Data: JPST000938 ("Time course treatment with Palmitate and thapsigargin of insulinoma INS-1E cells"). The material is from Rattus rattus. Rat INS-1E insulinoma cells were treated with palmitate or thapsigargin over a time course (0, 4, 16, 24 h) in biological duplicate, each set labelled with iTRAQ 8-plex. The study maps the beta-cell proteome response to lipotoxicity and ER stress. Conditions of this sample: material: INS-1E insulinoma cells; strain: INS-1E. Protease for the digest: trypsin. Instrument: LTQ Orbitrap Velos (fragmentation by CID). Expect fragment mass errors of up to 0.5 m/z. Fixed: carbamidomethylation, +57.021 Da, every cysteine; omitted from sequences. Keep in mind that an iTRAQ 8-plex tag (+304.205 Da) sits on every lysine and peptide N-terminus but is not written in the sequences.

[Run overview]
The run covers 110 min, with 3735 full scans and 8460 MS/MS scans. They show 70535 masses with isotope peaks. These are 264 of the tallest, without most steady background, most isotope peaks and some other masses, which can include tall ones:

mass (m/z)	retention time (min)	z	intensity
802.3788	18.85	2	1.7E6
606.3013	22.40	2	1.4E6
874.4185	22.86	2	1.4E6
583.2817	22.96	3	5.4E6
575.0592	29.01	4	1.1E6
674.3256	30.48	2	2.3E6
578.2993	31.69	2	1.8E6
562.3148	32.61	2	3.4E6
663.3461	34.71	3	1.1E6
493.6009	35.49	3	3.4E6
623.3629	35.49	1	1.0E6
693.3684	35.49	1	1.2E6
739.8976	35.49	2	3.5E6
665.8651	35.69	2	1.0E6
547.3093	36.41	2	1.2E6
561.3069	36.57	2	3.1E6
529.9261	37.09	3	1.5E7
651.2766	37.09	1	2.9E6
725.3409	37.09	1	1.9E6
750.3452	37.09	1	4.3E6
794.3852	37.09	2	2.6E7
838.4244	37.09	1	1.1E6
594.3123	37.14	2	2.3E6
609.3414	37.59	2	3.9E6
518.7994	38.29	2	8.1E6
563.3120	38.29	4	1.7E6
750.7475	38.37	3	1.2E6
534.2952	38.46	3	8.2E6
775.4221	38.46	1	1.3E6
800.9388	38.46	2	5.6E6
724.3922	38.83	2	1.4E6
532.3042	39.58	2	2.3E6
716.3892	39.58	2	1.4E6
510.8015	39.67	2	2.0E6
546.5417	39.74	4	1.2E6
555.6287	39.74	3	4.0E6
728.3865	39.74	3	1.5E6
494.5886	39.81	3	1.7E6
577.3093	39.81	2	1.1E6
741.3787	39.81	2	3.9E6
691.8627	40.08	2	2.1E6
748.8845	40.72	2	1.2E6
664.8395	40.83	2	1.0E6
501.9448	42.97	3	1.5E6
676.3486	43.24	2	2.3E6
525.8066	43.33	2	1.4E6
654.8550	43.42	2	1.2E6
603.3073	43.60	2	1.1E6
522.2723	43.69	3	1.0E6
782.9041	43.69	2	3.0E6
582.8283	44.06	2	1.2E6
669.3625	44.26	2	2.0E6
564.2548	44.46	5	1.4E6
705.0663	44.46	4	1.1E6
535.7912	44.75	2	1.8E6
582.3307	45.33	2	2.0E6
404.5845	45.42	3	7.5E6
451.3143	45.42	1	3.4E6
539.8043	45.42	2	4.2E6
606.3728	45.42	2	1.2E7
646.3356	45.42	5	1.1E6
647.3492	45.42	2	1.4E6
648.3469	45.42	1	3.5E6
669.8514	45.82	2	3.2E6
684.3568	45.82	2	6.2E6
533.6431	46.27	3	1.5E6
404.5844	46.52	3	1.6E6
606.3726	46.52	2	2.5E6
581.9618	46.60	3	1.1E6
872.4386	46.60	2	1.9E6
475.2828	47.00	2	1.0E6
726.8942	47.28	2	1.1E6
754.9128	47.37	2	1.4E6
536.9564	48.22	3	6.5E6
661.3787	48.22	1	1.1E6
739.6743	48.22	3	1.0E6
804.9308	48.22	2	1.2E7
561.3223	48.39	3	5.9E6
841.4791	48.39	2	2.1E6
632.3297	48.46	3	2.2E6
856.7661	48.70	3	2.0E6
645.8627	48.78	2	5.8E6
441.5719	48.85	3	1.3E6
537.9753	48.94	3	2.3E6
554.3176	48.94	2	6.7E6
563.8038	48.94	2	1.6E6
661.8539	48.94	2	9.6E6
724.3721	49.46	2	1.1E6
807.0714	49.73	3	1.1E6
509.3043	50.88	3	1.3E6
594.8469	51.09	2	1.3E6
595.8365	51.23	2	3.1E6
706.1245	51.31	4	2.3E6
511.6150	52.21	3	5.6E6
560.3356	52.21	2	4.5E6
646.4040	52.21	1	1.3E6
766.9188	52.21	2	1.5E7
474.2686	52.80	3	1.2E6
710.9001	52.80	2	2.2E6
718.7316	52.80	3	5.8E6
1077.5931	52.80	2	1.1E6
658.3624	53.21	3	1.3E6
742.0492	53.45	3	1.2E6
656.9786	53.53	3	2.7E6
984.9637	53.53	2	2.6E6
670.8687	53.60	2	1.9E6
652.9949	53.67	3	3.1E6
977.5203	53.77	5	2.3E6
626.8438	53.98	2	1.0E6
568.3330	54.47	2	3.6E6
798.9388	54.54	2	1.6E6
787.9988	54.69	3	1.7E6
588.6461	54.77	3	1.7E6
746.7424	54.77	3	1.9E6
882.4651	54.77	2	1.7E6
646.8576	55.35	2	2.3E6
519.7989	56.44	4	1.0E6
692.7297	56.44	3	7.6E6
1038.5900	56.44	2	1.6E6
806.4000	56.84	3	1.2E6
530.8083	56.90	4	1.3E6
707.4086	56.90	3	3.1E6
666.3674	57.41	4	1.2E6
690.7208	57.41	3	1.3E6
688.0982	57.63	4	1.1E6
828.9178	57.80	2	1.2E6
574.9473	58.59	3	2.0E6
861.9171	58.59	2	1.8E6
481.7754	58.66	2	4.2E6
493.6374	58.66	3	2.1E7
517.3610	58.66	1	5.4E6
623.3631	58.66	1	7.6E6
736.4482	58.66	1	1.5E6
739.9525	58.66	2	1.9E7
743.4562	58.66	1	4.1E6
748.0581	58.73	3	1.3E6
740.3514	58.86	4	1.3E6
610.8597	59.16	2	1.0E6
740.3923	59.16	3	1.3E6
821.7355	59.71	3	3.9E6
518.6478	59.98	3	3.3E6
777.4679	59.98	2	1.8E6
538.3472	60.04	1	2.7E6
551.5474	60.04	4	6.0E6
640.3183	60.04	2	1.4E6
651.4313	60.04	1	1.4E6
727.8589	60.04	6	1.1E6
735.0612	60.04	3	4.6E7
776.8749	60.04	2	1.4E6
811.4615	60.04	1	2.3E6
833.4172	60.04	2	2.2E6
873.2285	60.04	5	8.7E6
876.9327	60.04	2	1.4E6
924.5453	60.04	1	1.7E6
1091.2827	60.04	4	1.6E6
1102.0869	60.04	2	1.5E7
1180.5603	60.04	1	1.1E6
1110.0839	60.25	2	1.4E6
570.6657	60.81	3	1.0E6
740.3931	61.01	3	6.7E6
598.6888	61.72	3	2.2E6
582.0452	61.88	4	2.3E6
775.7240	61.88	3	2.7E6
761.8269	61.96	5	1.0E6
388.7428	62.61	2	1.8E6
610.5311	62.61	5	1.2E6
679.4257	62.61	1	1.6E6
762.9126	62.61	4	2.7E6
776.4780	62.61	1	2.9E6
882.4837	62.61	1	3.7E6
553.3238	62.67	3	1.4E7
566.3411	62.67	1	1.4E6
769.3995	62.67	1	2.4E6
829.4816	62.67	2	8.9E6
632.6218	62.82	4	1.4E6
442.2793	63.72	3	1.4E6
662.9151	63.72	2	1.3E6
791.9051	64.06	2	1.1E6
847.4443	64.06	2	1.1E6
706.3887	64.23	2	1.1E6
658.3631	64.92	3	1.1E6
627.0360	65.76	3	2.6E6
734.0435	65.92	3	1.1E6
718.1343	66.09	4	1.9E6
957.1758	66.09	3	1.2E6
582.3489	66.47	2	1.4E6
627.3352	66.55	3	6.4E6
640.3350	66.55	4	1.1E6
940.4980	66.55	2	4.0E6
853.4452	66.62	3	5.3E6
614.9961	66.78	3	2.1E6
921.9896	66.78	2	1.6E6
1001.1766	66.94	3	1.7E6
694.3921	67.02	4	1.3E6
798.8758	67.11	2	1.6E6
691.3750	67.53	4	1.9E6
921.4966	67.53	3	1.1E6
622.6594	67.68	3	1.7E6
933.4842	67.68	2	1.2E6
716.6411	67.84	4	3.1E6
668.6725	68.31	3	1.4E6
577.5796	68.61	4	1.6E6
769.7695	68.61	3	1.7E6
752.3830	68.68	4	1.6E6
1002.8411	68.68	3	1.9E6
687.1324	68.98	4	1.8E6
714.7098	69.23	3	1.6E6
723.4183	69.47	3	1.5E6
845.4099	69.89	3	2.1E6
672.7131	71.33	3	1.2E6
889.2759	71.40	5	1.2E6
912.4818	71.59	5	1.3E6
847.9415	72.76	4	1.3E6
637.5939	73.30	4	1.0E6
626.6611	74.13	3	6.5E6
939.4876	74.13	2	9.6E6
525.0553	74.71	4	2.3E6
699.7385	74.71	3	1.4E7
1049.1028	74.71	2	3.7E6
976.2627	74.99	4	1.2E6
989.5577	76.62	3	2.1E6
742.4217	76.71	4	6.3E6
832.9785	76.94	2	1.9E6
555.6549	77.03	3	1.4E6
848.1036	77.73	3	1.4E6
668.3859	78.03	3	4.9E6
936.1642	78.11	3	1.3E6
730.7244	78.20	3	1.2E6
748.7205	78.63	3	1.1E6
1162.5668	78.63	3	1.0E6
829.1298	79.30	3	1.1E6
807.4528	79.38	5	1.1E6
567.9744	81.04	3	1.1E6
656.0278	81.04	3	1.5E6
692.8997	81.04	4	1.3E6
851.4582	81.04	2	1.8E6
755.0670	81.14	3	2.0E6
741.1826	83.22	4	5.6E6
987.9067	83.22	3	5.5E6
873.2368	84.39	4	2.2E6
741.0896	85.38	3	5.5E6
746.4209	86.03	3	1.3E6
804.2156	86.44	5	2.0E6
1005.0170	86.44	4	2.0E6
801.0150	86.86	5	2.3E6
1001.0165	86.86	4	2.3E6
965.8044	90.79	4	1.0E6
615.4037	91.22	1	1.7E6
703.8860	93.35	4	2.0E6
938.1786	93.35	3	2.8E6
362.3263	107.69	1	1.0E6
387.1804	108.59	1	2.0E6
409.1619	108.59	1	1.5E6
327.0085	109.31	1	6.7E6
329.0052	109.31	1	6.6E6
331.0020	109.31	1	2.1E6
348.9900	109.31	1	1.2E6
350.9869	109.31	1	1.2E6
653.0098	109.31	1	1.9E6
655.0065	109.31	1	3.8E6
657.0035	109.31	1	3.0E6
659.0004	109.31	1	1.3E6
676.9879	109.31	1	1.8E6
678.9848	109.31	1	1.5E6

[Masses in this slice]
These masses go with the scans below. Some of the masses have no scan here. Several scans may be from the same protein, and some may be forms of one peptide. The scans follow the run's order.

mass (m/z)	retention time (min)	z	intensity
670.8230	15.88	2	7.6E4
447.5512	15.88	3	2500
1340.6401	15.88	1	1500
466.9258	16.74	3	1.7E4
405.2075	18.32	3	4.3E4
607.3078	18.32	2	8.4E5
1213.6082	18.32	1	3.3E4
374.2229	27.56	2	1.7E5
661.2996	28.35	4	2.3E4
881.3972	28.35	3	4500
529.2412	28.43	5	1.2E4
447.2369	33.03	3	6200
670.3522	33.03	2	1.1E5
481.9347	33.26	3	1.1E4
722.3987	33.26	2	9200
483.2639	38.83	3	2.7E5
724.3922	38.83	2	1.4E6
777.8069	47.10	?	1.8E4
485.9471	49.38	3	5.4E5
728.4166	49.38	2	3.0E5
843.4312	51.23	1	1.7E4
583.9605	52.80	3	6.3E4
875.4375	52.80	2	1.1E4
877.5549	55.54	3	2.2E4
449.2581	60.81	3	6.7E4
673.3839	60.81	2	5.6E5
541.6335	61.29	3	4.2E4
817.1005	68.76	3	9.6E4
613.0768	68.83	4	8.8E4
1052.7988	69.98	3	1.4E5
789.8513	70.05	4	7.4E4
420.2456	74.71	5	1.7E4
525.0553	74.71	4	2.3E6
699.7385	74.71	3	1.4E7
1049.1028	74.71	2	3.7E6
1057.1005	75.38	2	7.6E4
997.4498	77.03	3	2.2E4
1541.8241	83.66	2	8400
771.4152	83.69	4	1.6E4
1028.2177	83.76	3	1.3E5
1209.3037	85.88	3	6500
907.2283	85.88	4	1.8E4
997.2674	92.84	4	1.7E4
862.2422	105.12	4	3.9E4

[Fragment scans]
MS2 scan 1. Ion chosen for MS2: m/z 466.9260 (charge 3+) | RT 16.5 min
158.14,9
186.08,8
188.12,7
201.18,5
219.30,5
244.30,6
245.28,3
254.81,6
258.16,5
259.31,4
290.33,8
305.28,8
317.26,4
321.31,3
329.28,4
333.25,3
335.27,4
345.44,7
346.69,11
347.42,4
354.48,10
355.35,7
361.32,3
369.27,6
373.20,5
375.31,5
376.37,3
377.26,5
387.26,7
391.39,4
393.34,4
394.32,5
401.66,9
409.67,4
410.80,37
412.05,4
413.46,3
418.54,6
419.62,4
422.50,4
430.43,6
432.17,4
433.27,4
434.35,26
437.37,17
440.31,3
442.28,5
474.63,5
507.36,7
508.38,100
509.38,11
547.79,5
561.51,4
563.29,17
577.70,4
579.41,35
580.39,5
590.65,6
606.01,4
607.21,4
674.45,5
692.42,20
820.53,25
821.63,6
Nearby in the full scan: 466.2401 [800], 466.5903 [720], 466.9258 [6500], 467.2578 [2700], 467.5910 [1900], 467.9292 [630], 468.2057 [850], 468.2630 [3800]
Suggested sequence: EEEQAGK - 0.95
From: RWD domain-containing protein 1 (Rwdd1, Q99ND9, Rattus norvegicus) (or a close relative)
Interpreted peaks: [(346.69, "b3++"), (354.48, "y4++"), (401.66, "b4-H2O++"), (410.80, "b4++"), (434.35, "b1"), (437.37, "b5-H2O++"), (508.38, "y2"), (509.38, "y2 isotope"), (563.29, "b2"), (579.41, "y3"), (580.39, "y3 isotope"), (692.42, "b3"), (820.53, "b4"), (821.63, "b4 isotope")]

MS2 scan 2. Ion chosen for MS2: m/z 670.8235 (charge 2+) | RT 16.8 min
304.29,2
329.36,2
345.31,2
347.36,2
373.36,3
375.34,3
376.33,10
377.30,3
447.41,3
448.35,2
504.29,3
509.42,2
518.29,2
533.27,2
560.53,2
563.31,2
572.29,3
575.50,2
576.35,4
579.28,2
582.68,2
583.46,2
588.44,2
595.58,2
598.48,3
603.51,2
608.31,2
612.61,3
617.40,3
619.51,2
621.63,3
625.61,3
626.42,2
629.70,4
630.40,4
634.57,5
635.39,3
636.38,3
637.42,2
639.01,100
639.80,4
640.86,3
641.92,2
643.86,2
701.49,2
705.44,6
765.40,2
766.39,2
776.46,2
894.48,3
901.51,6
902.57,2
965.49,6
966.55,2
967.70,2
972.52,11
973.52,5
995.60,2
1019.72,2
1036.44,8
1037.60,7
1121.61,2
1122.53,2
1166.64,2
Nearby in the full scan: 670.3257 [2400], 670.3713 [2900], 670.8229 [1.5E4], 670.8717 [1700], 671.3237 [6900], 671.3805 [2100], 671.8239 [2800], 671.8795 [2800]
Suggested sequence: AAEEANM(ox)ER - 0.90
From: LIM domain and actin-binding protein 1 (Lima1, F1LR10, Rattus norvegicus)
Interpreted peaks: [(304.29, "y2"), (376.33, "b1"), (377.30, "b1 isotope"), (447.41, "b2"), (576.35, "b3"), (705.44, "b4"), (765.40, "y6"), (776.46, "b5"), (894.48, "y7"), (965.49, "y8"), (966.55, "y8 isotope"), (1037.60, "b7"), (1166.64, "b8")]

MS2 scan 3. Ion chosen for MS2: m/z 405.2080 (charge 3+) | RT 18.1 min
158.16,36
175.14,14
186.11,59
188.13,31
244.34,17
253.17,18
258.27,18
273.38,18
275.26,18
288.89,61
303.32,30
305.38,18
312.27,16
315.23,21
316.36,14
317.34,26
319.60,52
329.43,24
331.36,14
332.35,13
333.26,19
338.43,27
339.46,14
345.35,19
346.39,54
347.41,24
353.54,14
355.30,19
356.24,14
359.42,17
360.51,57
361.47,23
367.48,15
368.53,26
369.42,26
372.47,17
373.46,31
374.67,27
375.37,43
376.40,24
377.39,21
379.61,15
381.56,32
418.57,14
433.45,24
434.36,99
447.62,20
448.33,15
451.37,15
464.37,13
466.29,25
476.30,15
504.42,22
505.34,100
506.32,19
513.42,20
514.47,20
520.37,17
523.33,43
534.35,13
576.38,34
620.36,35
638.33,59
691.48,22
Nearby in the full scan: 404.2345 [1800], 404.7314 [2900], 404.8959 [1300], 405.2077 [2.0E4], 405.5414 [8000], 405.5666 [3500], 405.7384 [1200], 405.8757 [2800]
Suggested sequence: EAADGYQR - 0.99
From: Stress-induced-phosphoprotein 1 (Stip1, O35814, Rattus norvegicus)
Interpreted peaks: [(175.14, "y1"), (303.32, "y2"), (319.60, "y5++"), (346.39, "b4++"), (355.30, "y6++"), (434.36, "b1"), (466.29, "y3"), (505.34, "b2"), (506.32, "b2 isotope"), (520.37, "b7++"), (523.33, "y4"), (576.38, "b3"), (638.33, "y5"), (691.48, "b4")]

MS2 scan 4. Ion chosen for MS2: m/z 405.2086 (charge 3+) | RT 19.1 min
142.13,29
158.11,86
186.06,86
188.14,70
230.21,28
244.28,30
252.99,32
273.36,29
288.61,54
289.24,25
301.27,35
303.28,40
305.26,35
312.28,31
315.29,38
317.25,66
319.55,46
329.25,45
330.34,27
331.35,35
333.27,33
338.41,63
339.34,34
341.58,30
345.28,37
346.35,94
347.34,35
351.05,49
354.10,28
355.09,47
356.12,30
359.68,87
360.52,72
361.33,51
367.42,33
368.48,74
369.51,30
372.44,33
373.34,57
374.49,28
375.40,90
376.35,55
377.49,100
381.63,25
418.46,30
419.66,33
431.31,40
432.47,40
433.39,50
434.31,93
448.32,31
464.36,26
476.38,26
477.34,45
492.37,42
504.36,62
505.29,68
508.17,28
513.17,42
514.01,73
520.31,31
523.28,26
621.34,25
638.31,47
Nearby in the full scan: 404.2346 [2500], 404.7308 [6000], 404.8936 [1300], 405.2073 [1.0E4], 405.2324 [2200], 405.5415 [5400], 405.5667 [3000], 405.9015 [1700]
Same precursor as scan 3. The peaks in common include scan 3's b1, b2, b4++, b7++, y2, y4, y5 and y6++.
Suggested sequence: EAADGYQR - 0.95
From: Stress-induced-phosphoprotein 1 (Stip1, O35814, Rattus norvegicus)
Interpreted peaks: [(303.28, "y2"), (346.35, "b4++"), (355.09, "y6++"), (434.31, "b1"), (477.34, "a2"), (505.29, "b2"), (520.31, "b7++"), (523.28, "y4"), (638.31, "y5")]

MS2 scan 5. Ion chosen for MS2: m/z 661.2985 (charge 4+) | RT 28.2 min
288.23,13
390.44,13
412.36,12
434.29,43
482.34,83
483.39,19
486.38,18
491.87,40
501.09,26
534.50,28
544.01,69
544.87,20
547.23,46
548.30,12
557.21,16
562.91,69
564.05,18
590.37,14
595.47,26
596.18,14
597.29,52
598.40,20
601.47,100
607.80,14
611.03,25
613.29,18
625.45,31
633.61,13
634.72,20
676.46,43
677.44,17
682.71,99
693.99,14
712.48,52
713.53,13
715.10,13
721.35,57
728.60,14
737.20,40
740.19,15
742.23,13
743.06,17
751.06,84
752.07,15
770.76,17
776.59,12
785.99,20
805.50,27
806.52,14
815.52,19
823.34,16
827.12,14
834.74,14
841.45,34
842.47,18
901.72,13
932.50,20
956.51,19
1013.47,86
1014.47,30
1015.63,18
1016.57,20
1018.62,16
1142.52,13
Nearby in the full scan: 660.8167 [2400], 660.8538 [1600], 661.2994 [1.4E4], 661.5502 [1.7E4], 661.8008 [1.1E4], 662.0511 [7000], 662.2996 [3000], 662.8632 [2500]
Suggested sequence: ELEECQRNHEGDEDDGHIR - 0.99
From: E3 ubiquitin-protein ligase CHIP (Stub1, A6HD62, Rattus norvegicus)
Interpreted peaks: [(288.23, "y2"), (434.29, "b1"), (482.34, "y4"), (483.39, "y4 isotope"), (544.01, "b10+++"), (597.29, "y5"), (598.40, "y5 isotope"), (601.47, "b12+++"), (625.45, "b7++"), (676.46, "b3"), (677.44, "b3 isotope"), (682.71, "b14+++ or b8++"), (712.48, "y6"), (713.53, "y6 isotope"), (721.35, "b15+++"), (737.20, "y18+++"), (751.06, "b9++"), (805.50, "b4"), (806.52, "b4 isotope"), (815.52, "b10++"), (841.45, "y7"), (842.47, "y7 isotope"), (901.72, "b12++"), (956.51, "y8"), (1013.47, "y9"), (1014.47, "y9 isotope"), (1142.52, "y10")]

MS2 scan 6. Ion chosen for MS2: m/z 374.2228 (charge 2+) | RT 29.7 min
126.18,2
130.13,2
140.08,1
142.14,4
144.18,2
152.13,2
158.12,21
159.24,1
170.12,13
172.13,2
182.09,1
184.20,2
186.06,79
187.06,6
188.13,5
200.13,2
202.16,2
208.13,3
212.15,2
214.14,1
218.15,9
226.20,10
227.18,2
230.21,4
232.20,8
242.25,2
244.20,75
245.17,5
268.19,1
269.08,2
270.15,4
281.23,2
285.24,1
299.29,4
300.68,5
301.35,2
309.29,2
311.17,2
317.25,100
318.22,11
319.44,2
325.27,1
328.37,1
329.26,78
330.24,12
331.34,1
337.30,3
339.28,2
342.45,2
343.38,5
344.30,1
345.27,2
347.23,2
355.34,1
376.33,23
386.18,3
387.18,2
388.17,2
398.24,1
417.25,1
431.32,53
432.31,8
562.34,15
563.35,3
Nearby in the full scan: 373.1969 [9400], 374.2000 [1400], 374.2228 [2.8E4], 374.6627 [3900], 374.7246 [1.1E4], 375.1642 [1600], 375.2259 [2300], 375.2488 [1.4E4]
Suggested sequence: unidentified

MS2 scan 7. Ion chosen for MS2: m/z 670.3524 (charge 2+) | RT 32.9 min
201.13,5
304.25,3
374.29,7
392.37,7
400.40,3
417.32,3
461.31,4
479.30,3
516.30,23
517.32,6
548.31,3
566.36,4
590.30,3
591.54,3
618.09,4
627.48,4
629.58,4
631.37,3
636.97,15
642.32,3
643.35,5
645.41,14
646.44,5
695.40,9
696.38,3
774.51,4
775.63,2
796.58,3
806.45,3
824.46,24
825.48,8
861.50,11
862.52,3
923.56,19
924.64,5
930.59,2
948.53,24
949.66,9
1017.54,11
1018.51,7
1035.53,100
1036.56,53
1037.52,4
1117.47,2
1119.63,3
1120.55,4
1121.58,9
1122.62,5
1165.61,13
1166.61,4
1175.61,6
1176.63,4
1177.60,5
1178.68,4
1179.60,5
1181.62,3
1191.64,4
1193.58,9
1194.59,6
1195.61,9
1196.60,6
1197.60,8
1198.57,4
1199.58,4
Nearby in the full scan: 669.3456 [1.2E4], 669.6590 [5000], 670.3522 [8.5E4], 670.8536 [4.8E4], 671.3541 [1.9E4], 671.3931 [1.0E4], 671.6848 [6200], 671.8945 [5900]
Suggested sequence: SSSEEVLER - 0.99
From: Sodium/hydrogen exchanger (Slc9a7, A0ABK0LXD6, Rattus norvegicus)
Interpreted peaks: [(304.25, "y2"), (392.37, "b1"), (417.32, "y3"), (461.31, "b2-H2O"), (479.30, "b2"), (516.30, "y4"), (517.32, "y4 isotope"), (548.31, "b3-H2O"), (566.36, "b3"), (627.48, "y5-H2O"), (645.41, "y5"), (646.44, "y5 isotope"), (695.40, "b4"), (696.38, "b4 isotope"), (774.51, "y6"), (775.63, "y6 isotope"), (806.45, "b5-H2O"), (824.46, "b5"), (825.48, "b5 isotope"), (861.50, "y7"), (862.52, "y7 isotope"), (923.56, "b6"), (924.64, "b6 isotope"), (930.59, "y8-H2O"), (948.53, "y8"), (949.66, "y8 isotope"), (1165.61, "b8"), (1166.61, "b8 isotope")]

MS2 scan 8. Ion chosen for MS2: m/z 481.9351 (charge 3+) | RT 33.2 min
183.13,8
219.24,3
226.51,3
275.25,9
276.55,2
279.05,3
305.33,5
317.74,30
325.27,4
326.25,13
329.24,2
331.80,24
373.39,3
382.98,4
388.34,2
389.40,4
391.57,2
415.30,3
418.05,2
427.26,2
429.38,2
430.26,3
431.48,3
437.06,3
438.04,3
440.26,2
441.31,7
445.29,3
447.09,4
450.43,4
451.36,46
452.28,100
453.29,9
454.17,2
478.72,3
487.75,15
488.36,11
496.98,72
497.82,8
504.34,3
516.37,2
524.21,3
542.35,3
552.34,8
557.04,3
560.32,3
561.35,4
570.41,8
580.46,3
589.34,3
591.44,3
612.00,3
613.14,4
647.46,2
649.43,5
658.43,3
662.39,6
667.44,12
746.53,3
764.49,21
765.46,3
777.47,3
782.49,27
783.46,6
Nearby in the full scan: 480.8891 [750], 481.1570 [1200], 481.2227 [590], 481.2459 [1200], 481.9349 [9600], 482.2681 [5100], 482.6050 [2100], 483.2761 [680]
Suggested sequence: M(ox)PLDDTK - 0.95
From: Exportin-6 (Xpo6, A6I931, Rattus norvegicus)
Interpreted peaks: [(275.25, "b2++"), (331.80, "b3++"), (451.36, "y1"), (452.28, "b1"), (453.29, "b1 isotope"), (496.98, "y6++"), (552.34, "y2"), (649.43, "y3-H2O"), (662.39, "b3"), (667.44, "y3"), (764.49, "y4-H2O"), (777.47, "b4"), (782.49, "y4"), (783.46, "y4 isotope")]

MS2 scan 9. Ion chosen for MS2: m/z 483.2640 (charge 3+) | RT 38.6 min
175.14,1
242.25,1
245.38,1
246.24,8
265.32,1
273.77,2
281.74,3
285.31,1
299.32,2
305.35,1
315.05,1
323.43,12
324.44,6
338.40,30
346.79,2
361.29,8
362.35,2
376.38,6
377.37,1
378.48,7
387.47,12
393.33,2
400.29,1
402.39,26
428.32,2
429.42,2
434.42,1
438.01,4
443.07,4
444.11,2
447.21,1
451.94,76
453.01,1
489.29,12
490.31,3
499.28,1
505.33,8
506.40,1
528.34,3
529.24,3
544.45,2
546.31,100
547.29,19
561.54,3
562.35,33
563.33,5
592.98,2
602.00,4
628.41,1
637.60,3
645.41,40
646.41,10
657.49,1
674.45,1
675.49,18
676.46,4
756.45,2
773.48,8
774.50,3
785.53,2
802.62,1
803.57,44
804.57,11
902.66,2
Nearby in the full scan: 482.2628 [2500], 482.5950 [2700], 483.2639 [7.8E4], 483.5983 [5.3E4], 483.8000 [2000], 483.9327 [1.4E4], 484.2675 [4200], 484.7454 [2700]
Suggested sequence: AEGLQVGQDAR - 0.99
From: Ataxin 2-like (Atxn2l, A0A8J8XYP8, Rattus norvegicus)
Interpreted peaks: [(246.24, "y2"), (323.43, "y6++"), (338.40, "b4++"), (361.29, "y3"), (362.35, "y3 isotope"), (376.38, "b1"), (377.37, "b1 isotope"), (387.47, "y7++"), (402.39, "b5++"), (451.94, "b6++"), (489.29, "y4"), (490.31, "y4 isotope"), (505.33, "b2"), (506.40, "b2 isotope"), (546.31, "y5"), (547.29, "y5 isotope"), (562.35, "b3"), (563.33, "b3 isotope"), (602.00, "b9++"), (637.60, "b10++"), (645.41, "y6"), (646.41, "y6 isotope"), (675.49, "b4"), (676.46, "b4 isotope"), (756.45, "y7-NH3"), (773.48, "y7"), (774.50, "y7 isotope"), (803.57, "b5"), (804.57, "b5 isotope"), (902.66, "b6")]

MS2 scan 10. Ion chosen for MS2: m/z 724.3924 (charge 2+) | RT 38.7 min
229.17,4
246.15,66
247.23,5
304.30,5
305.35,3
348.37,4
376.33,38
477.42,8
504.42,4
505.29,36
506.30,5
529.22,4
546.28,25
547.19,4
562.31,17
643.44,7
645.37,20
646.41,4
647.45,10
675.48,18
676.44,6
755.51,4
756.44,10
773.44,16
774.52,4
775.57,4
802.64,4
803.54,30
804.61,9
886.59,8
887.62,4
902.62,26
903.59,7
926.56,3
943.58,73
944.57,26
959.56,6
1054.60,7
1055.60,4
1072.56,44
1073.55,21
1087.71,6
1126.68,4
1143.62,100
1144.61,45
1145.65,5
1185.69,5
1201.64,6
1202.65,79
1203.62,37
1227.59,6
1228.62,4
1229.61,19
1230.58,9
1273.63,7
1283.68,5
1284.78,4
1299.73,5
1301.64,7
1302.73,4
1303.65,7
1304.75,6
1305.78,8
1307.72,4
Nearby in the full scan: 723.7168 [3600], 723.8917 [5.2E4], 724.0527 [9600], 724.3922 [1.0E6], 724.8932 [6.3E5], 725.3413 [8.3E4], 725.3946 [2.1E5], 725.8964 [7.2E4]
The same neutral mass as scan 9, at another charge and at about the same time. Recurring here: that scan's b3, b4, b5, b6, y2, y5, y6 and y7.
Suggested sequence: AEGLQVGQDAR - 0.99
From: Ataxin 2-like (Atxn2l, A0A8J8XYP8, Rattus norvegicus)
Interpreted peaks: [(229.17, "y2-NH3"), (246.15, "y2"), (348.37, "a1"), (376.33, "b1"), (477.42, "a2"), (505.29, "b2"), (506.30, "b2 isotope"), (529.22, "y5-NH3"), (546.28, "y5"), (547.19, "y5 isotope"), (562.31, "b3"), (645.37, "y6"), (646.41, "y6 isotope"), (647.45, "a4"), (675.48, "b4"), (676.44, "b4 isotope"), (755.51, "y7-H2O"), (756.44, "y7-NH3"), (773.44, "y7"), (774.52, "y7 isotope"), (775.57, "a5"), (803.54, "b5"), (804.61, "b5 isotope"), (886.59, "y8"), (887.62, "y8 isotope"), (902.62, "b6"), (903.59, "b6 isotope"), (926.56, "y9-NH3"), (943.58, "y9"), (944.57, "y9 isotope"), (959.56, "b7"), (1054.60, "y10-H2O"), (1072.56, "y10"), (1073.55, "y10 isotope"), (1087.71, "b8"), (1185.69, "b9-NH3"), (1202.65, "b9"), (1203.62, "b9 isotope"), (1273.63, "b10")]

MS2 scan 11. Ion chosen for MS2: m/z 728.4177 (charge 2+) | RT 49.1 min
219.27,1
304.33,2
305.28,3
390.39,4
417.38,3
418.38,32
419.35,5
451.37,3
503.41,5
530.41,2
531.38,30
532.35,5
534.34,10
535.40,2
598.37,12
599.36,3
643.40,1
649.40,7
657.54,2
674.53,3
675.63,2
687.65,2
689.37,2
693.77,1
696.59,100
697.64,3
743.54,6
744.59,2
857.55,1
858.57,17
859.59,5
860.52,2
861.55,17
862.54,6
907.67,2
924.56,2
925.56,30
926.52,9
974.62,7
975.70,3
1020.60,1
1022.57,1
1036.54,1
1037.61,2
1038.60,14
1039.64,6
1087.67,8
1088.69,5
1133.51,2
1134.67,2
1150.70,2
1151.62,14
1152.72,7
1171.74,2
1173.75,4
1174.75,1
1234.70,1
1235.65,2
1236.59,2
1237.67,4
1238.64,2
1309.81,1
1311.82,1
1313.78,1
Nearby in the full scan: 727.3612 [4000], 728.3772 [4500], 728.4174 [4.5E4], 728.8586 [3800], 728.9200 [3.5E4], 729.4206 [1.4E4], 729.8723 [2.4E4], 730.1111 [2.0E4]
Suggested sequence: LLPDDM(ox)K - 0.95
From: Long-chain-fatty-acid--CoA ligase 5 (Acsl5, O88813, Rattus norvegicus)
Interpreted peaks: [(390.39, "a1"), (418.38, "b1"), (419.35, "b1 isotope"), (451.37, "y1"), (503.41, "a2"), (531.38, "b2"), (532.35, "b2 isotope"), (598.37, "y2"), (599.36, "y2 isotope"), (743.54, "b4"), (744.59, "b4 isotope"), (858.57, "b5"), (859.59, "b5 isotope"), (925.56, "y5"), (926.52, "y5 isotope"), (1038.60, "y6"), (1039.64, "y6 isotope")]

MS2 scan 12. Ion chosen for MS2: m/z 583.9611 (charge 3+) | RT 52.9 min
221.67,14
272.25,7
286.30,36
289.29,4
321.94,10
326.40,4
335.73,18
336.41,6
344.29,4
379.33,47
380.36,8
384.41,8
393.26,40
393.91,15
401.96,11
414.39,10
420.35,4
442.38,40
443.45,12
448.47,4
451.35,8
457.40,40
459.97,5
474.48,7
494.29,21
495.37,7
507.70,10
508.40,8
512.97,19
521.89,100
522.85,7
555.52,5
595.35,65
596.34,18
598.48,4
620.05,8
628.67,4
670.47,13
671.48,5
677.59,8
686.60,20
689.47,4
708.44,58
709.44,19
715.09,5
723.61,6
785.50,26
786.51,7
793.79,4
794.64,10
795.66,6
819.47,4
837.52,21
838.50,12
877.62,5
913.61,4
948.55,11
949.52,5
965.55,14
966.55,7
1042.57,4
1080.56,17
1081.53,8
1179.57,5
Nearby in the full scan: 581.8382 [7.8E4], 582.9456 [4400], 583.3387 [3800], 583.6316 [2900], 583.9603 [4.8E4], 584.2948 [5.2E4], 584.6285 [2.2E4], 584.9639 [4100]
Suggested sequence: HEVDQELTDGFR - 0.99
From: Torsin-1A-interacting protein 1 (Tor1aip1, Q5PQX1, Rattus norvegicus)
Interpreted peaks: [(221.67, "b1++"), (286.30, "b2++"), (335.73, "b3++"), (379.33, "y3"), (380.36, "y3 isotope"), (393.26, "b4++"), (414.39, "a1"), (442.38, "b1"), (443.45, "b1 isotope"), (457.40, "b5++"), (474.48, "y8-H2O++"), (494.29, "y4"), (495.37, "y4 isotope"), (512.97, "b6-H2O++"), (521.89, "b6++"), (595.35, "y5"), (596.34, "y5 isotope"), (620.05, "b8-H2O++"), (670.47, "b3"), (671.48, "b3 isotope"), (677.59, "b9-H2O++"), (686.60, "b9++"), (708.44, "y6"), (709.44, "y6 isotope"), (715.09, "b10++"), (785.50, "b4"), (786.51, "b4 isotope"), (819.47, "y7-H2O"), (837.52, "y7"), (838.50, "y7 isotope"), (913.61, "b5"), (948.55, "y8-NH3"), (949.52, "y8-NH3 isotope"), (965.55, "y8"), (966.55, "y8 isotope"), (1042.57, "b6"), (1080.56, "y9"), (1081.53, "y9 isotope"), (1179.57, "y10")]

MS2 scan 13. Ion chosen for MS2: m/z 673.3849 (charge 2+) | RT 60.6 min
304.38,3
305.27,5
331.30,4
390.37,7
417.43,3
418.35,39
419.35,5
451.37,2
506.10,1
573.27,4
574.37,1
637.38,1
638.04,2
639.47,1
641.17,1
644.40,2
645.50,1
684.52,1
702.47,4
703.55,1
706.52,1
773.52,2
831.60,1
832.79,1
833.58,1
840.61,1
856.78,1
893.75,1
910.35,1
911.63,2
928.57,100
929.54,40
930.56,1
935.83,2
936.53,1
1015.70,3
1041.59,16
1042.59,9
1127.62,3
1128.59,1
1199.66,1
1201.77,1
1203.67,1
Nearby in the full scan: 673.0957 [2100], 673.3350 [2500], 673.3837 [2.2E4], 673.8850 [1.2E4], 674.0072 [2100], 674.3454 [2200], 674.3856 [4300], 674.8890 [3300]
Suggested sequence: IPEELEGVR - 0.98
From: Phosphatidylinositol 4-kinase alpha (Pi4ka, O08662, Rattus norvegicus)
Interpreted peaks: [(331.30, "y3"), (390.37, "a1"), (418.35, "b1"), (419.35, "b1 isotope"), (573.27, "y5"), (574.37, "y5 isotope"), (702.47, "y6"), (703.55, "y6 isotope"), (773.52, "b4"), (928.57, "y8"), (929.54, "y8 isotope"), (1015.70, "b6")]

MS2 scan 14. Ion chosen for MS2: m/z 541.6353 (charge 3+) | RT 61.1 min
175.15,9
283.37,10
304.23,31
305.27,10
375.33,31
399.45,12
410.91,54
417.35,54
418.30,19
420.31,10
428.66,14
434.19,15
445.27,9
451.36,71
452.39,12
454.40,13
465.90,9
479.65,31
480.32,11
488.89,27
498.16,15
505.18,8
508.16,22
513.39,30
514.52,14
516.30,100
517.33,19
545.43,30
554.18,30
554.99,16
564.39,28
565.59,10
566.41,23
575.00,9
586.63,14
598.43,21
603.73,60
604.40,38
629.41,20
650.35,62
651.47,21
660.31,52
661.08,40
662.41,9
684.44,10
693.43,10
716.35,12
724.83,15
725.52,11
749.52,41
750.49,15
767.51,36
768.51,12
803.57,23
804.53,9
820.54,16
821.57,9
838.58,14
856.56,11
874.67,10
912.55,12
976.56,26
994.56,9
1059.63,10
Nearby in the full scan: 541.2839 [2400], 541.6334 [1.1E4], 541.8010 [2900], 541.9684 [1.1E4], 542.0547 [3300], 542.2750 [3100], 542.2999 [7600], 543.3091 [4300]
Suggested sequence: ESEVASSLVLER - 0.99
From: Single-stranded DNA-binding protein, mitochondrial (Ssbp1, P28042, Rattus norvegicus)
Interpreted peaks: [(175.15, "y1"), (304.23, "y2"), (410.91, "b5++"), (417.35, "y3"), (418.30, "y3 isotope"), (445.27, "b6-H2O++"), (454.40, "b6++"), (488.89, "b7-H2O++"), (498.16, "b7++"), (516.30, "y4"), (517.33, "y4 isotope"), (545.43, "b8-H2O++"), (554.18, "b8++"), (603.73, "b9++"), (629.41, "y5"), (650.35, "b3"), (651.47, "b3 isotope"), (660.31, "b10++"), (749.52, "b4"), (750.49, "b4 isotope"), (803.57, "y7"), (804.53, "y7 isotope"), (820.54, "b5"), (821.57, "b5 isotope"), (874.67, "y8"), (976.56, "b7-H2O"), (994.56, "b7")]

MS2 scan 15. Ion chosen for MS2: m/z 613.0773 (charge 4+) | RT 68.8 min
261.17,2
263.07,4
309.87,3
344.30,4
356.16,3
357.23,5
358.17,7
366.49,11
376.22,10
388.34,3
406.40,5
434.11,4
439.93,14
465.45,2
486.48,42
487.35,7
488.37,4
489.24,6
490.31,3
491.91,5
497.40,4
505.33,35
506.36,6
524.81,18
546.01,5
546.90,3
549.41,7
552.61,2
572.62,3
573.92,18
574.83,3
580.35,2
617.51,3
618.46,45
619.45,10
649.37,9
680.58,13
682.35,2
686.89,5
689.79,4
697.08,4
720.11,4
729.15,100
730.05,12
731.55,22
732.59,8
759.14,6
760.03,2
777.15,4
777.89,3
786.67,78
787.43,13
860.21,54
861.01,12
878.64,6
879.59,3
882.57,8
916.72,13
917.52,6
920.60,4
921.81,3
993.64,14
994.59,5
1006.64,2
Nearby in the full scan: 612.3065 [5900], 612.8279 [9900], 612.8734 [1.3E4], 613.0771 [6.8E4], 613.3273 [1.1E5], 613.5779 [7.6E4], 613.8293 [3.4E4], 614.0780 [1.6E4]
Suggested sequence: TVILM(ox)DPFDDDLM(ox)KR - 0.99
From: Long-chain-fatty-acid--CoA ligase 5 (Acsl5, O88813, Rattus norvegicus)
Interpreted peaks: [(366.49, "b4++"), (406.40, "b1"), (439.93, "b5++"), (486.48, "y9+++"), (505.33, "b2"), (506.36, "b2 isotope"), (524.81, "y10+++"), (573.92, "y11+++"), (618.46, "b3"), (649.37, "y13+++"), (680.58, "y8++"), (729.15, "y9++"), (731.55, "b4"), (732.59, "b4 isotope"), (786.67, "y10++"), (860.21, "y11++"), (878.64, "b5"), (879.59, "b5 isotope"), (916.72, "y12++"), (993.64, "b6"), (994.59, "b6 isotope")]

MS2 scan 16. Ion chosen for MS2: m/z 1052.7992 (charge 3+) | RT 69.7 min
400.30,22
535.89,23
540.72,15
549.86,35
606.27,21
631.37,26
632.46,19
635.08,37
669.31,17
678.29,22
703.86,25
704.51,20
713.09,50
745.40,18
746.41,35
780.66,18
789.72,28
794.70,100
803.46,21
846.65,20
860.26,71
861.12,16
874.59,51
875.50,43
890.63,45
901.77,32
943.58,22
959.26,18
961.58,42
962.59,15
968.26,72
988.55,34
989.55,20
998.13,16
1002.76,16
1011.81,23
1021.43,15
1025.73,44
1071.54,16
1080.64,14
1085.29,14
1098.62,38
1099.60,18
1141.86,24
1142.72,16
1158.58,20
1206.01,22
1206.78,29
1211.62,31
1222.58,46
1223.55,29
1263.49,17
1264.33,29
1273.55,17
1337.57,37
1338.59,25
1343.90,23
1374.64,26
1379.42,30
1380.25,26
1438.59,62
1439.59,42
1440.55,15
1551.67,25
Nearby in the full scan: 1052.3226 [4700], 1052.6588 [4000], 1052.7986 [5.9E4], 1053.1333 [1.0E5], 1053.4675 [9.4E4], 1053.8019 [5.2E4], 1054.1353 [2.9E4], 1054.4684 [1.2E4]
Suggested sequence: NYYESHLGSSYITDSM(ox)LEDCAPHF - 0.99
From: Glycerophosphodiester phosphodiesterase 1 (Gde1, Q9JL55, Rattus norvegicus)
Interpreted peaks: [(400.30, "y3"), (549.86, "b6++"), (631.37, "y5"), (635.08, "b8++"), (669.31, "y11++"), (745.40, "b3"), (746.41, "y6"), (803.46, "b11++"), (860.26, "b12++"), (874.59, "b4"), (901.77, "y15++"), (943.58, "b5-H2O"), (959.26, "b14-H2O++"), (961.58, "b5"), (962.59, "b5 isotope"), (968.26, "b14++"), (988.55, "y8"), (989.55, "y8 isotope"), (998.13, "b23+++"), (1002.76, "b15-H2O++"), (1011.81, "b15++"), (1080.64, "b6-H2O"), (1085.29, "b16++"), (1098.62, "b6 or y19++"), (1141.86, "b17++"), (1206.78, "y21++"), (1211.62, "b7"), (1222.58, "y10"), (1223.55, "y10 isotope"), (1337.57, "y11"), (1338.59, "y11 isotope"), (1343.90, "b20++"), (1379.42, "b21++"), (1438.59, "y12"), (1439.59, "y12 isotope"), (1551.67, "y13")]

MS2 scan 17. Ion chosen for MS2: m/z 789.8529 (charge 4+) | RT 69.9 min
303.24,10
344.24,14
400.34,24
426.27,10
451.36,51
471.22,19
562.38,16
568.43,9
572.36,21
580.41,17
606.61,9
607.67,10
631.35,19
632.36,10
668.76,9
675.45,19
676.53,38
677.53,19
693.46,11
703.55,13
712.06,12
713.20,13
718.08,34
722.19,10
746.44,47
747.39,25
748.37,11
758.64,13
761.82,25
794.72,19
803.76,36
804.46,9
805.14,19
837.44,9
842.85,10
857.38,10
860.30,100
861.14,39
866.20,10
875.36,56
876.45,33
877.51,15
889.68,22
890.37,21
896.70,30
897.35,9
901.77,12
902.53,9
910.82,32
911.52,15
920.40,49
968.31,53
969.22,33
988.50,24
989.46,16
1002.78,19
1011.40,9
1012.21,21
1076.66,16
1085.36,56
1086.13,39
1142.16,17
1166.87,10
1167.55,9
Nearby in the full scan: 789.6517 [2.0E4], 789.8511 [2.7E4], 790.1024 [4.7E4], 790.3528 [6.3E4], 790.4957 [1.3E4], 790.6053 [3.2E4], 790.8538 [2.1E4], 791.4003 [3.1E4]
The same neutral mass as scan 16, in a different charge state and at about the same time. The peaks in common include that scan's b11++, b12++, b14++, b16++, y3, y5, y6 and y8.
Suggested sequence: NYYESHLGSSYITDSM(ox)LEDCAPHF - 0.99
From: Glycerophosphodiester phosphodiesterase 1 (Gde1, Q9JL55, Rattus norvegicus)
Interpreted peaks: [(303.24, "y2"), (400.34, "y3"), (471.22, "y4"), (568.43, "y9++"), (606.61, "b7++"), (631.35, "y5"), (632.36, "y5 isotope"), (722.19, "b10++"), (746.44, "y6"), (747.39, "y6 isotope"), (803.76, "b11++"), (857.38, "y7-H2O or b4-NH3"), (860.30, "b12++"), (875.36, "y7"), (876.45, "y7 isotope"), (901.77, "y15++ or b13-H2O++"), (910.82, "b13++"), (968.31, "b14++"), (988.50, "y8"), (989.46, "y8 isotope"), (1085.36, "b16++")]

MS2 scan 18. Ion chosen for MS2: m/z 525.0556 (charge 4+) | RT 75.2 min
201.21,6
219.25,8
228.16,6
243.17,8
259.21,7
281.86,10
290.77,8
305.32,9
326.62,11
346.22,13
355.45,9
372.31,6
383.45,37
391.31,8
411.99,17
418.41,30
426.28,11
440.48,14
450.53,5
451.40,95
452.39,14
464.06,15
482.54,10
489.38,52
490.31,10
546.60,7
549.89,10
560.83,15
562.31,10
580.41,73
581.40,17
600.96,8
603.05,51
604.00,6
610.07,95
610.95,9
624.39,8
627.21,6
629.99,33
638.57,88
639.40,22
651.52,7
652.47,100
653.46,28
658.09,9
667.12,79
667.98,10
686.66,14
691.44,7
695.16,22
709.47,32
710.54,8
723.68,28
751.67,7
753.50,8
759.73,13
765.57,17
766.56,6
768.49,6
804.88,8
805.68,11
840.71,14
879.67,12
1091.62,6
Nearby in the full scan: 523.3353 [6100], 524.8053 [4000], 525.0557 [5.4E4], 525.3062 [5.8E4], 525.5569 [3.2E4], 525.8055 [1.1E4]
Suggested sequence: LAYINPDLALEEK - 0.99
From: Stress-induced-phosphoprotein 1 (Stip1, O35814, Rattus norvegicus)
Interpreted peaks: [(290.77, "y2++"), (355.45, "y3++"), (383.45, "b4++"), (411.99, "y4++"), (418.41, "b1"), (440.48, "b5++"), (451.40, "y1"), (452.39, "y1 isotope"), (489.38, "b2"), (490.31, "b2 isotope"), (546.60, "b7++"), (580.41, "y2"), (581.40, "y2 isotope"), (600.96, "y8-H2O++"), (603.05, "b8++"), (610.07, "y8++"), (624.39, "a3"), (638.57, "b9++"), (652.47, "b3"), (653.46, "b3 isotope"), (658.09, "y9-H2O++"), (667.12, "y9++"), (691.44, "y3-H2O"), (695.16, "b10++"), (709.47, "y3"), (710.54, "y3 isotope"), (723.68, "y10++"), (759.73, "b11++"), (765.57, "b4"), (766.56, "b4 isotope"), (804.88, "y11++"), (840.71, "y12++"), (879.67, "b5"), (1091.62, "b7")]

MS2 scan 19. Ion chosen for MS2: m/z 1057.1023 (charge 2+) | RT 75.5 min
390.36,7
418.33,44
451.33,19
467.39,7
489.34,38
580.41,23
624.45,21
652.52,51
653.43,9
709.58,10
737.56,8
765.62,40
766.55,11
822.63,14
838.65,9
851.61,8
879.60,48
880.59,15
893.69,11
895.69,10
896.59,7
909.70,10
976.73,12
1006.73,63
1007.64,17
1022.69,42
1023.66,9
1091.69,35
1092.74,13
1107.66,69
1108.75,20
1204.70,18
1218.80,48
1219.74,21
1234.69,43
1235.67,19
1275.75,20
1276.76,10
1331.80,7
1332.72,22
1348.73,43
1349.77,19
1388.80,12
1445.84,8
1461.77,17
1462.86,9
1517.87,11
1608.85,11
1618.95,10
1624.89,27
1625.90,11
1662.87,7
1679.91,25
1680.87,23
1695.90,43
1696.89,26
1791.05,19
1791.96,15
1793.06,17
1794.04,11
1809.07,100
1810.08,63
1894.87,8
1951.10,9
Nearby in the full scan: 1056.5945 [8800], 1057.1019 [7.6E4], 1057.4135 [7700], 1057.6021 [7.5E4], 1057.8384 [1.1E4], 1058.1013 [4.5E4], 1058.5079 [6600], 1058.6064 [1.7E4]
Suggested sequence: no reliable match

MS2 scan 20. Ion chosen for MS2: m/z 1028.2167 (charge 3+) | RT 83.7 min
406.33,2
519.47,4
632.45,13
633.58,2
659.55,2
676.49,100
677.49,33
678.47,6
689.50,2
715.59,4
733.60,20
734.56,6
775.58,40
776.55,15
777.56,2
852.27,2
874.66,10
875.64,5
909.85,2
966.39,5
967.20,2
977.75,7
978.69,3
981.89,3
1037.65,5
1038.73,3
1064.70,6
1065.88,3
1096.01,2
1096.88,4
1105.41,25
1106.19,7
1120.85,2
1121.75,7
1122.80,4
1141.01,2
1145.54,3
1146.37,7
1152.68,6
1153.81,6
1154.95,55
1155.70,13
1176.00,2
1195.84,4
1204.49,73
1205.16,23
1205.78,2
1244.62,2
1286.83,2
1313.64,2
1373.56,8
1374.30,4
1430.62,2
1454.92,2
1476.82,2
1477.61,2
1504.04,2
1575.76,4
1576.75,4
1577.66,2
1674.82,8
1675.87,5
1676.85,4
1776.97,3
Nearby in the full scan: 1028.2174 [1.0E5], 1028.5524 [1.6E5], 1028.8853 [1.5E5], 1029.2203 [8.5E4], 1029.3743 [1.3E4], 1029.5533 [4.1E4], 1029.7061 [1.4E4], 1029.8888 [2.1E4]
Suggested sequence: TILTPFSGPPTSQADLDYVVPQIYR - 0.99
From: Phosphatidylinositol glycan anchor biosynthesis, class O (Pigo, A0ABK0LN10, Rattus norvegicus)
Interpreted peaks: [(406.33, "b1"), (519.47, "b2"), (632.45, "b3"), (659.55, "y5-NH3"), (676.49, "y5"), (677.49, "y5 isotope"), (715.59, "b4-H2O"), (733.60, "b4"), (734.56, "b4 isotope"), (775.58, "y6"), (776.55, "y6 isotope"), (852.27, "b14++"), (874.66, "y7"), (977.75, "b6"), (978.69, "b6 isotope"), (981.89, "y17++"), (1037.65, "y8"), (1038.73, "y8 isotope"), (1064.70, "b7"), (1065.88, "b7 isotope"), (1105.41, "b18++"), (1121.75, "b8"), (1122.80, "b8 isotope"), (1152.68, "y9"), (1154.95, "b19++"), (1204.49, "b20++"), (1373.56, "b23++"), (1454.92, "b24++"), (1504.04, "b12")]

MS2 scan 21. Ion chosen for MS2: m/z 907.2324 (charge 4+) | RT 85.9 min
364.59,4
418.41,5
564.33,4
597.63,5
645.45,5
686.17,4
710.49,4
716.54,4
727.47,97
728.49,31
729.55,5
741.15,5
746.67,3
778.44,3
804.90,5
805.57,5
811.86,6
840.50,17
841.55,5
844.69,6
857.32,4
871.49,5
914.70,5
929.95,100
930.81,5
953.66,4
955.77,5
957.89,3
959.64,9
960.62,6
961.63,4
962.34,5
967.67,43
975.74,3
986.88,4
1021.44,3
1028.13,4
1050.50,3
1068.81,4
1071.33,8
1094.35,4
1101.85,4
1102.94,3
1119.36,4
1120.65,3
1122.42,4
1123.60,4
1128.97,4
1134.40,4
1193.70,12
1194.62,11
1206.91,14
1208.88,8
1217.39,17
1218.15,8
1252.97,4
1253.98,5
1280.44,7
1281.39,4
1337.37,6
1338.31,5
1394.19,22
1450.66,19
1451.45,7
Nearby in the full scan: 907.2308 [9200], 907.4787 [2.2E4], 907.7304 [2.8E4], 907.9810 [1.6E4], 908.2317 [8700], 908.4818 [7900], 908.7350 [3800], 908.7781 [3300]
Suggested sequence: IQVAQDYAPAEFYLQVDRFNLLPTEQPR - 0.90
From: Adrenocortical dysplasia protein homolog (Acd, Q4FZR5, Rattus norvegicus)
Interpreted peaks: [(418.41, "b1"), (645.45, "b3"), (716.54, "b4"), (727.47, "y6"), (728.49, "y6 isotope"), (840.50, "y7"), (841.55, "y7 isotope"), (844.69, "b5"), (953.66, "y8"), (959.64, "b6"), (960.62, "b6 isotope"), (1068.81, "y17++"), (1071.33, "b16++"), (1193.70, "b8"), (1194.62, "b8 isotope"), (1206.91, "b18++"), (1217.39, "y20++"), (1252.97, "y21++"), (1280.44, "b19++"), (1337.37, "b20++"), (1394.19, "b21++"), (1450.66, "b22++")]

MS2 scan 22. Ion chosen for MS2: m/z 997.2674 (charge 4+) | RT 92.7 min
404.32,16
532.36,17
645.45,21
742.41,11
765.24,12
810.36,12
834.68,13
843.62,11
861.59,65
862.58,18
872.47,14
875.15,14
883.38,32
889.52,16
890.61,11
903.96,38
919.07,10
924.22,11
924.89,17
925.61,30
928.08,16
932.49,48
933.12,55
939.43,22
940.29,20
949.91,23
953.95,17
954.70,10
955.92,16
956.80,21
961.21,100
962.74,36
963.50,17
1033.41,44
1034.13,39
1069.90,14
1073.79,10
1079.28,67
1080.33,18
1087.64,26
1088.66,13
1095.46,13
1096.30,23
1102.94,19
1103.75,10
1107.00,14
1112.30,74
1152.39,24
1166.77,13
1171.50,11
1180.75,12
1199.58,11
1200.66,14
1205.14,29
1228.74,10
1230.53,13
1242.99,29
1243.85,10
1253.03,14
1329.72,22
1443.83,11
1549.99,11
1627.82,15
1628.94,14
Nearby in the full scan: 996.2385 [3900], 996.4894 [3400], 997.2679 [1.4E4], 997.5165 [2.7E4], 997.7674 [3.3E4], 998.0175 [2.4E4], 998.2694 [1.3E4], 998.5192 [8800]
Suggested sequence: VQLSEPELEQAVHLIQALSNHEDVIHVYDNIE - 0.99
From: Translational activator of cytochrome c oxidase 1 (Taco1, B2RYT9, Rattus norvegicus)
Interpreted peaks: [(404.32, "b1"), (532.36, "b2"), (645.45, "b3"), (843.62, "b5-H2O"), (861.59, "b5"), (862.58, "b5 isotope"), (872.47, "y7-NH3"), (883.38, "b13++"), (889.52, "y7"), (890.61, "y7 isotope"), (962.74, "b23+++"), (1033.41, "b25+++"), (1079.28, "b26+++"), (1087.64, "b7"), (1088.66, "b7 isotope"), (1152.39, "b18++ or y30+++"), (1199.58, "y10-NH3"), (1200.66, "b8"), (1242.99, "b30+++"), (1253.03, "b20++"), (1329.72, "b9"), (1627.82, "b12 or y28++")]

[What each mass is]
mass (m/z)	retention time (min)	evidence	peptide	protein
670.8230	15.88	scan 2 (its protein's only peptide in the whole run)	AAEEANM(ox)ER	Lima1 (rests on one peptide)
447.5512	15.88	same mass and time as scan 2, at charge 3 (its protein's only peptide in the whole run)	AAEEANM(ox)ER	Lima1 (rests on one peptide)
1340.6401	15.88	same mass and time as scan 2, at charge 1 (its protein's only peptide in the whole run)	AAEEANM(ox)ER	Lima1 (rests on one peptide)
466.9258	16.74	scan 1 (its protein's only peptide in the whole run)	EEEQAGK	Rwdd1 (or a close relative) (rests on one peptide)
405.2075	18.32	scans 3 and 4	EAADGYQR	Stip1
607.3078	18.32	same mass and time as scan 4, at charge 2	EAADGYQR	Stip1
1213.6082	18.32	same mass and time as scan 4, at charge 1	EAADGYQR	Stip1
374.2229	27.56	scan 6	unknown	-
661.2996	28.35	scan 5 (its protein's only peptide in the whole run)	ELEECQRNHEGDEDDGHIR	Stub1 (rests on one peptide)
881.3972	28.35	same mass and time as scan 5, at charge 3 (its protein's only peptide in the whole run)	ELEECQRNHEGDEDDGHIR	Stub1 (rests on one peptide)
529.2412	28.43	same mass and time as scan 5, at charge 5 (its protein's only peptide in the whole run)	ELEECQRNHEGDEDDGHIR	Stub1 (rests on one peptide)
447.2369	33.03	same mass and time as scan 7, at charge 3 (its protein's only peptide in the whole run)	SSSEEVLER	Slc9a7 (rests on one peptide)
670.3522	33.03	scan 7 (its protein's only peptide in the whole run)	SSSEEVLER	Slc9a7 (rests on one peptide)
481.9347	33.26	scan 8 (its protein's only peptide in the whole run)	M(ox)PLDDTK	Xpo6 (rests on one peptide)
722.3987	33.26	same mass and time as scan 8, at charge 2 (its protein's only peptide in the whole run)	M(ox)PLDDTK	Xpo6 (rests on one peptide)
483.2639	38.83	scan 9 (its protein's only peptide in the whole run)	AEGLQVGQDAR	Atxn2l (rests on one peptide)
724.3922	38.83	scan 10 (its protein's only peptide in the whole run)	AEGLQVGQDAR	Atxn2l (rests on one peptide)
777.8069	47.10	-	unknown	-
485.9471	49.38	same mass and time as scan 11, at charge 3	LLPDDM(ox)K	Acsl5
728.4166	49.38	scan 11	LLPDDM(ox)K	Acsl5
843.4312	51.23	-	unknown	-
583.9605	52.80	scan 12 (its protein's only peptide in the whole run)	HEVDQELTDGFR	Tor1aip1 (rests on one peptide)
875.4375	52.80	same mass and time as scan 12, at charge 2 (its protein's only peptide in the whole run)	HEVDQELTDGFR	Tor1aip1 (rests on one peptide)
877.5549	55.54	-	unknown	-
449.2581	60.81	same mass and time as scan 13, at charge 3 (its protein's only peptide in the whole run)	IPEELEGVR	Pi4ka (rests on one peptide)
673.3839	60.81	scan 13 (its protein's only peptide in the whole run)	IPEELEGVR	Pi4ka (rests on one peptide)
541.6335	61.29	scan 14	ESEVASSLVLER	Ssbp1
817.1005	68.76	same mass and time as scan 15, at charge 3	TVILM(ox)DPFDDDLM(ox)KR	Acsl5
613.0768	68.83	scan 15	TVILM(ox)DPFDDDLM(ox)KR	Acsl5
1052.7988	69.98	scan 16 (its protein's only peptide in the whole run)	NYYESHLGSSYITDSM(ox)LEDCAPHF	Gde1 (rests on one peptide)
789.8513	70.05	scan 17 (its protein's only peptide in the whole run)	NYYESHLGSSYITDSM(ox)LEDCAPHF	Gde1 (rests on one peptide)
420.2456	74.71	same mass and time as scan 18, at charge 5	LAYINPDLALEEK	Stip1
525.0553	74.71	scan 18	LAYINPDLALEEK	Stip1
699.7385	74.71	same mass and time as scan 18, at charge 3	LAYINPDLALEEK	Stip1
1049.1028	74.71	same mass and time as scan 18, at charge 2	LAYINPDLALEEK	Stip1
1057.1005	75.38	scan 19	unknown	-
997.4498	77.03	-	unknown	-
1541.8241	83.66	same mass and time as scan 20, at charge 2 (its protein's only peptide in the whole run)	TILTPFSGPPTSQADLDYVVPQIYR	Pigo (rests on one peptide)
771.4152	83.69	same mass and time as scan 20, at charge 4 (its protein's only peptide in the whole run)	TILTPFSGPPTSQADLDYVVPQIYR	Pigo (rests on one peptide)
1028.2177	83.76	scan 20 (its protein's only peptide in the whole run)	TILTPFSGPPTSQADLDYVVPQIYR	Pigo (rests on one peptide)
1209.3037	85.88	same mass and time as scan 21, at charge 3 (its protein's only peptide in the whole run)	IQVAQDYAPAEFYLQVDRFNLLPTEQPR	Acd (rests on one peptide)
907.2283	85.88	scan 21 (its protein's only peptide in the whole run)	IQVAQDYAPAEFYLQVDRFNLLPTEQPR	Acd (rests on one peptide)
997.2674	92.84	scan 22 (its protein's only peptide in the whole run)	VQLSEPELEQAVHLIQALSNHEDVIHVYDNIE	Taco1 (rests on one peptide)
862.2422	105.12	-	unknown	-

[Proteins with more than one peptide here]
- Scans 3, 4 and 18: 2 peptides of Stress-induced-phosphoprotein 1 (Stip1, O35814, Rattus norvegicus). These scans cover residues 352-364 and 463-470 of its 543 residues.
- Scans 11 and 15: 2 peptides of Long-chain-fatty-acid--CoA ligase 5 (Acsl5, O88813, Rattus norvegicus). These scans cover residues 208-222 and 335-341 of its 683 residues.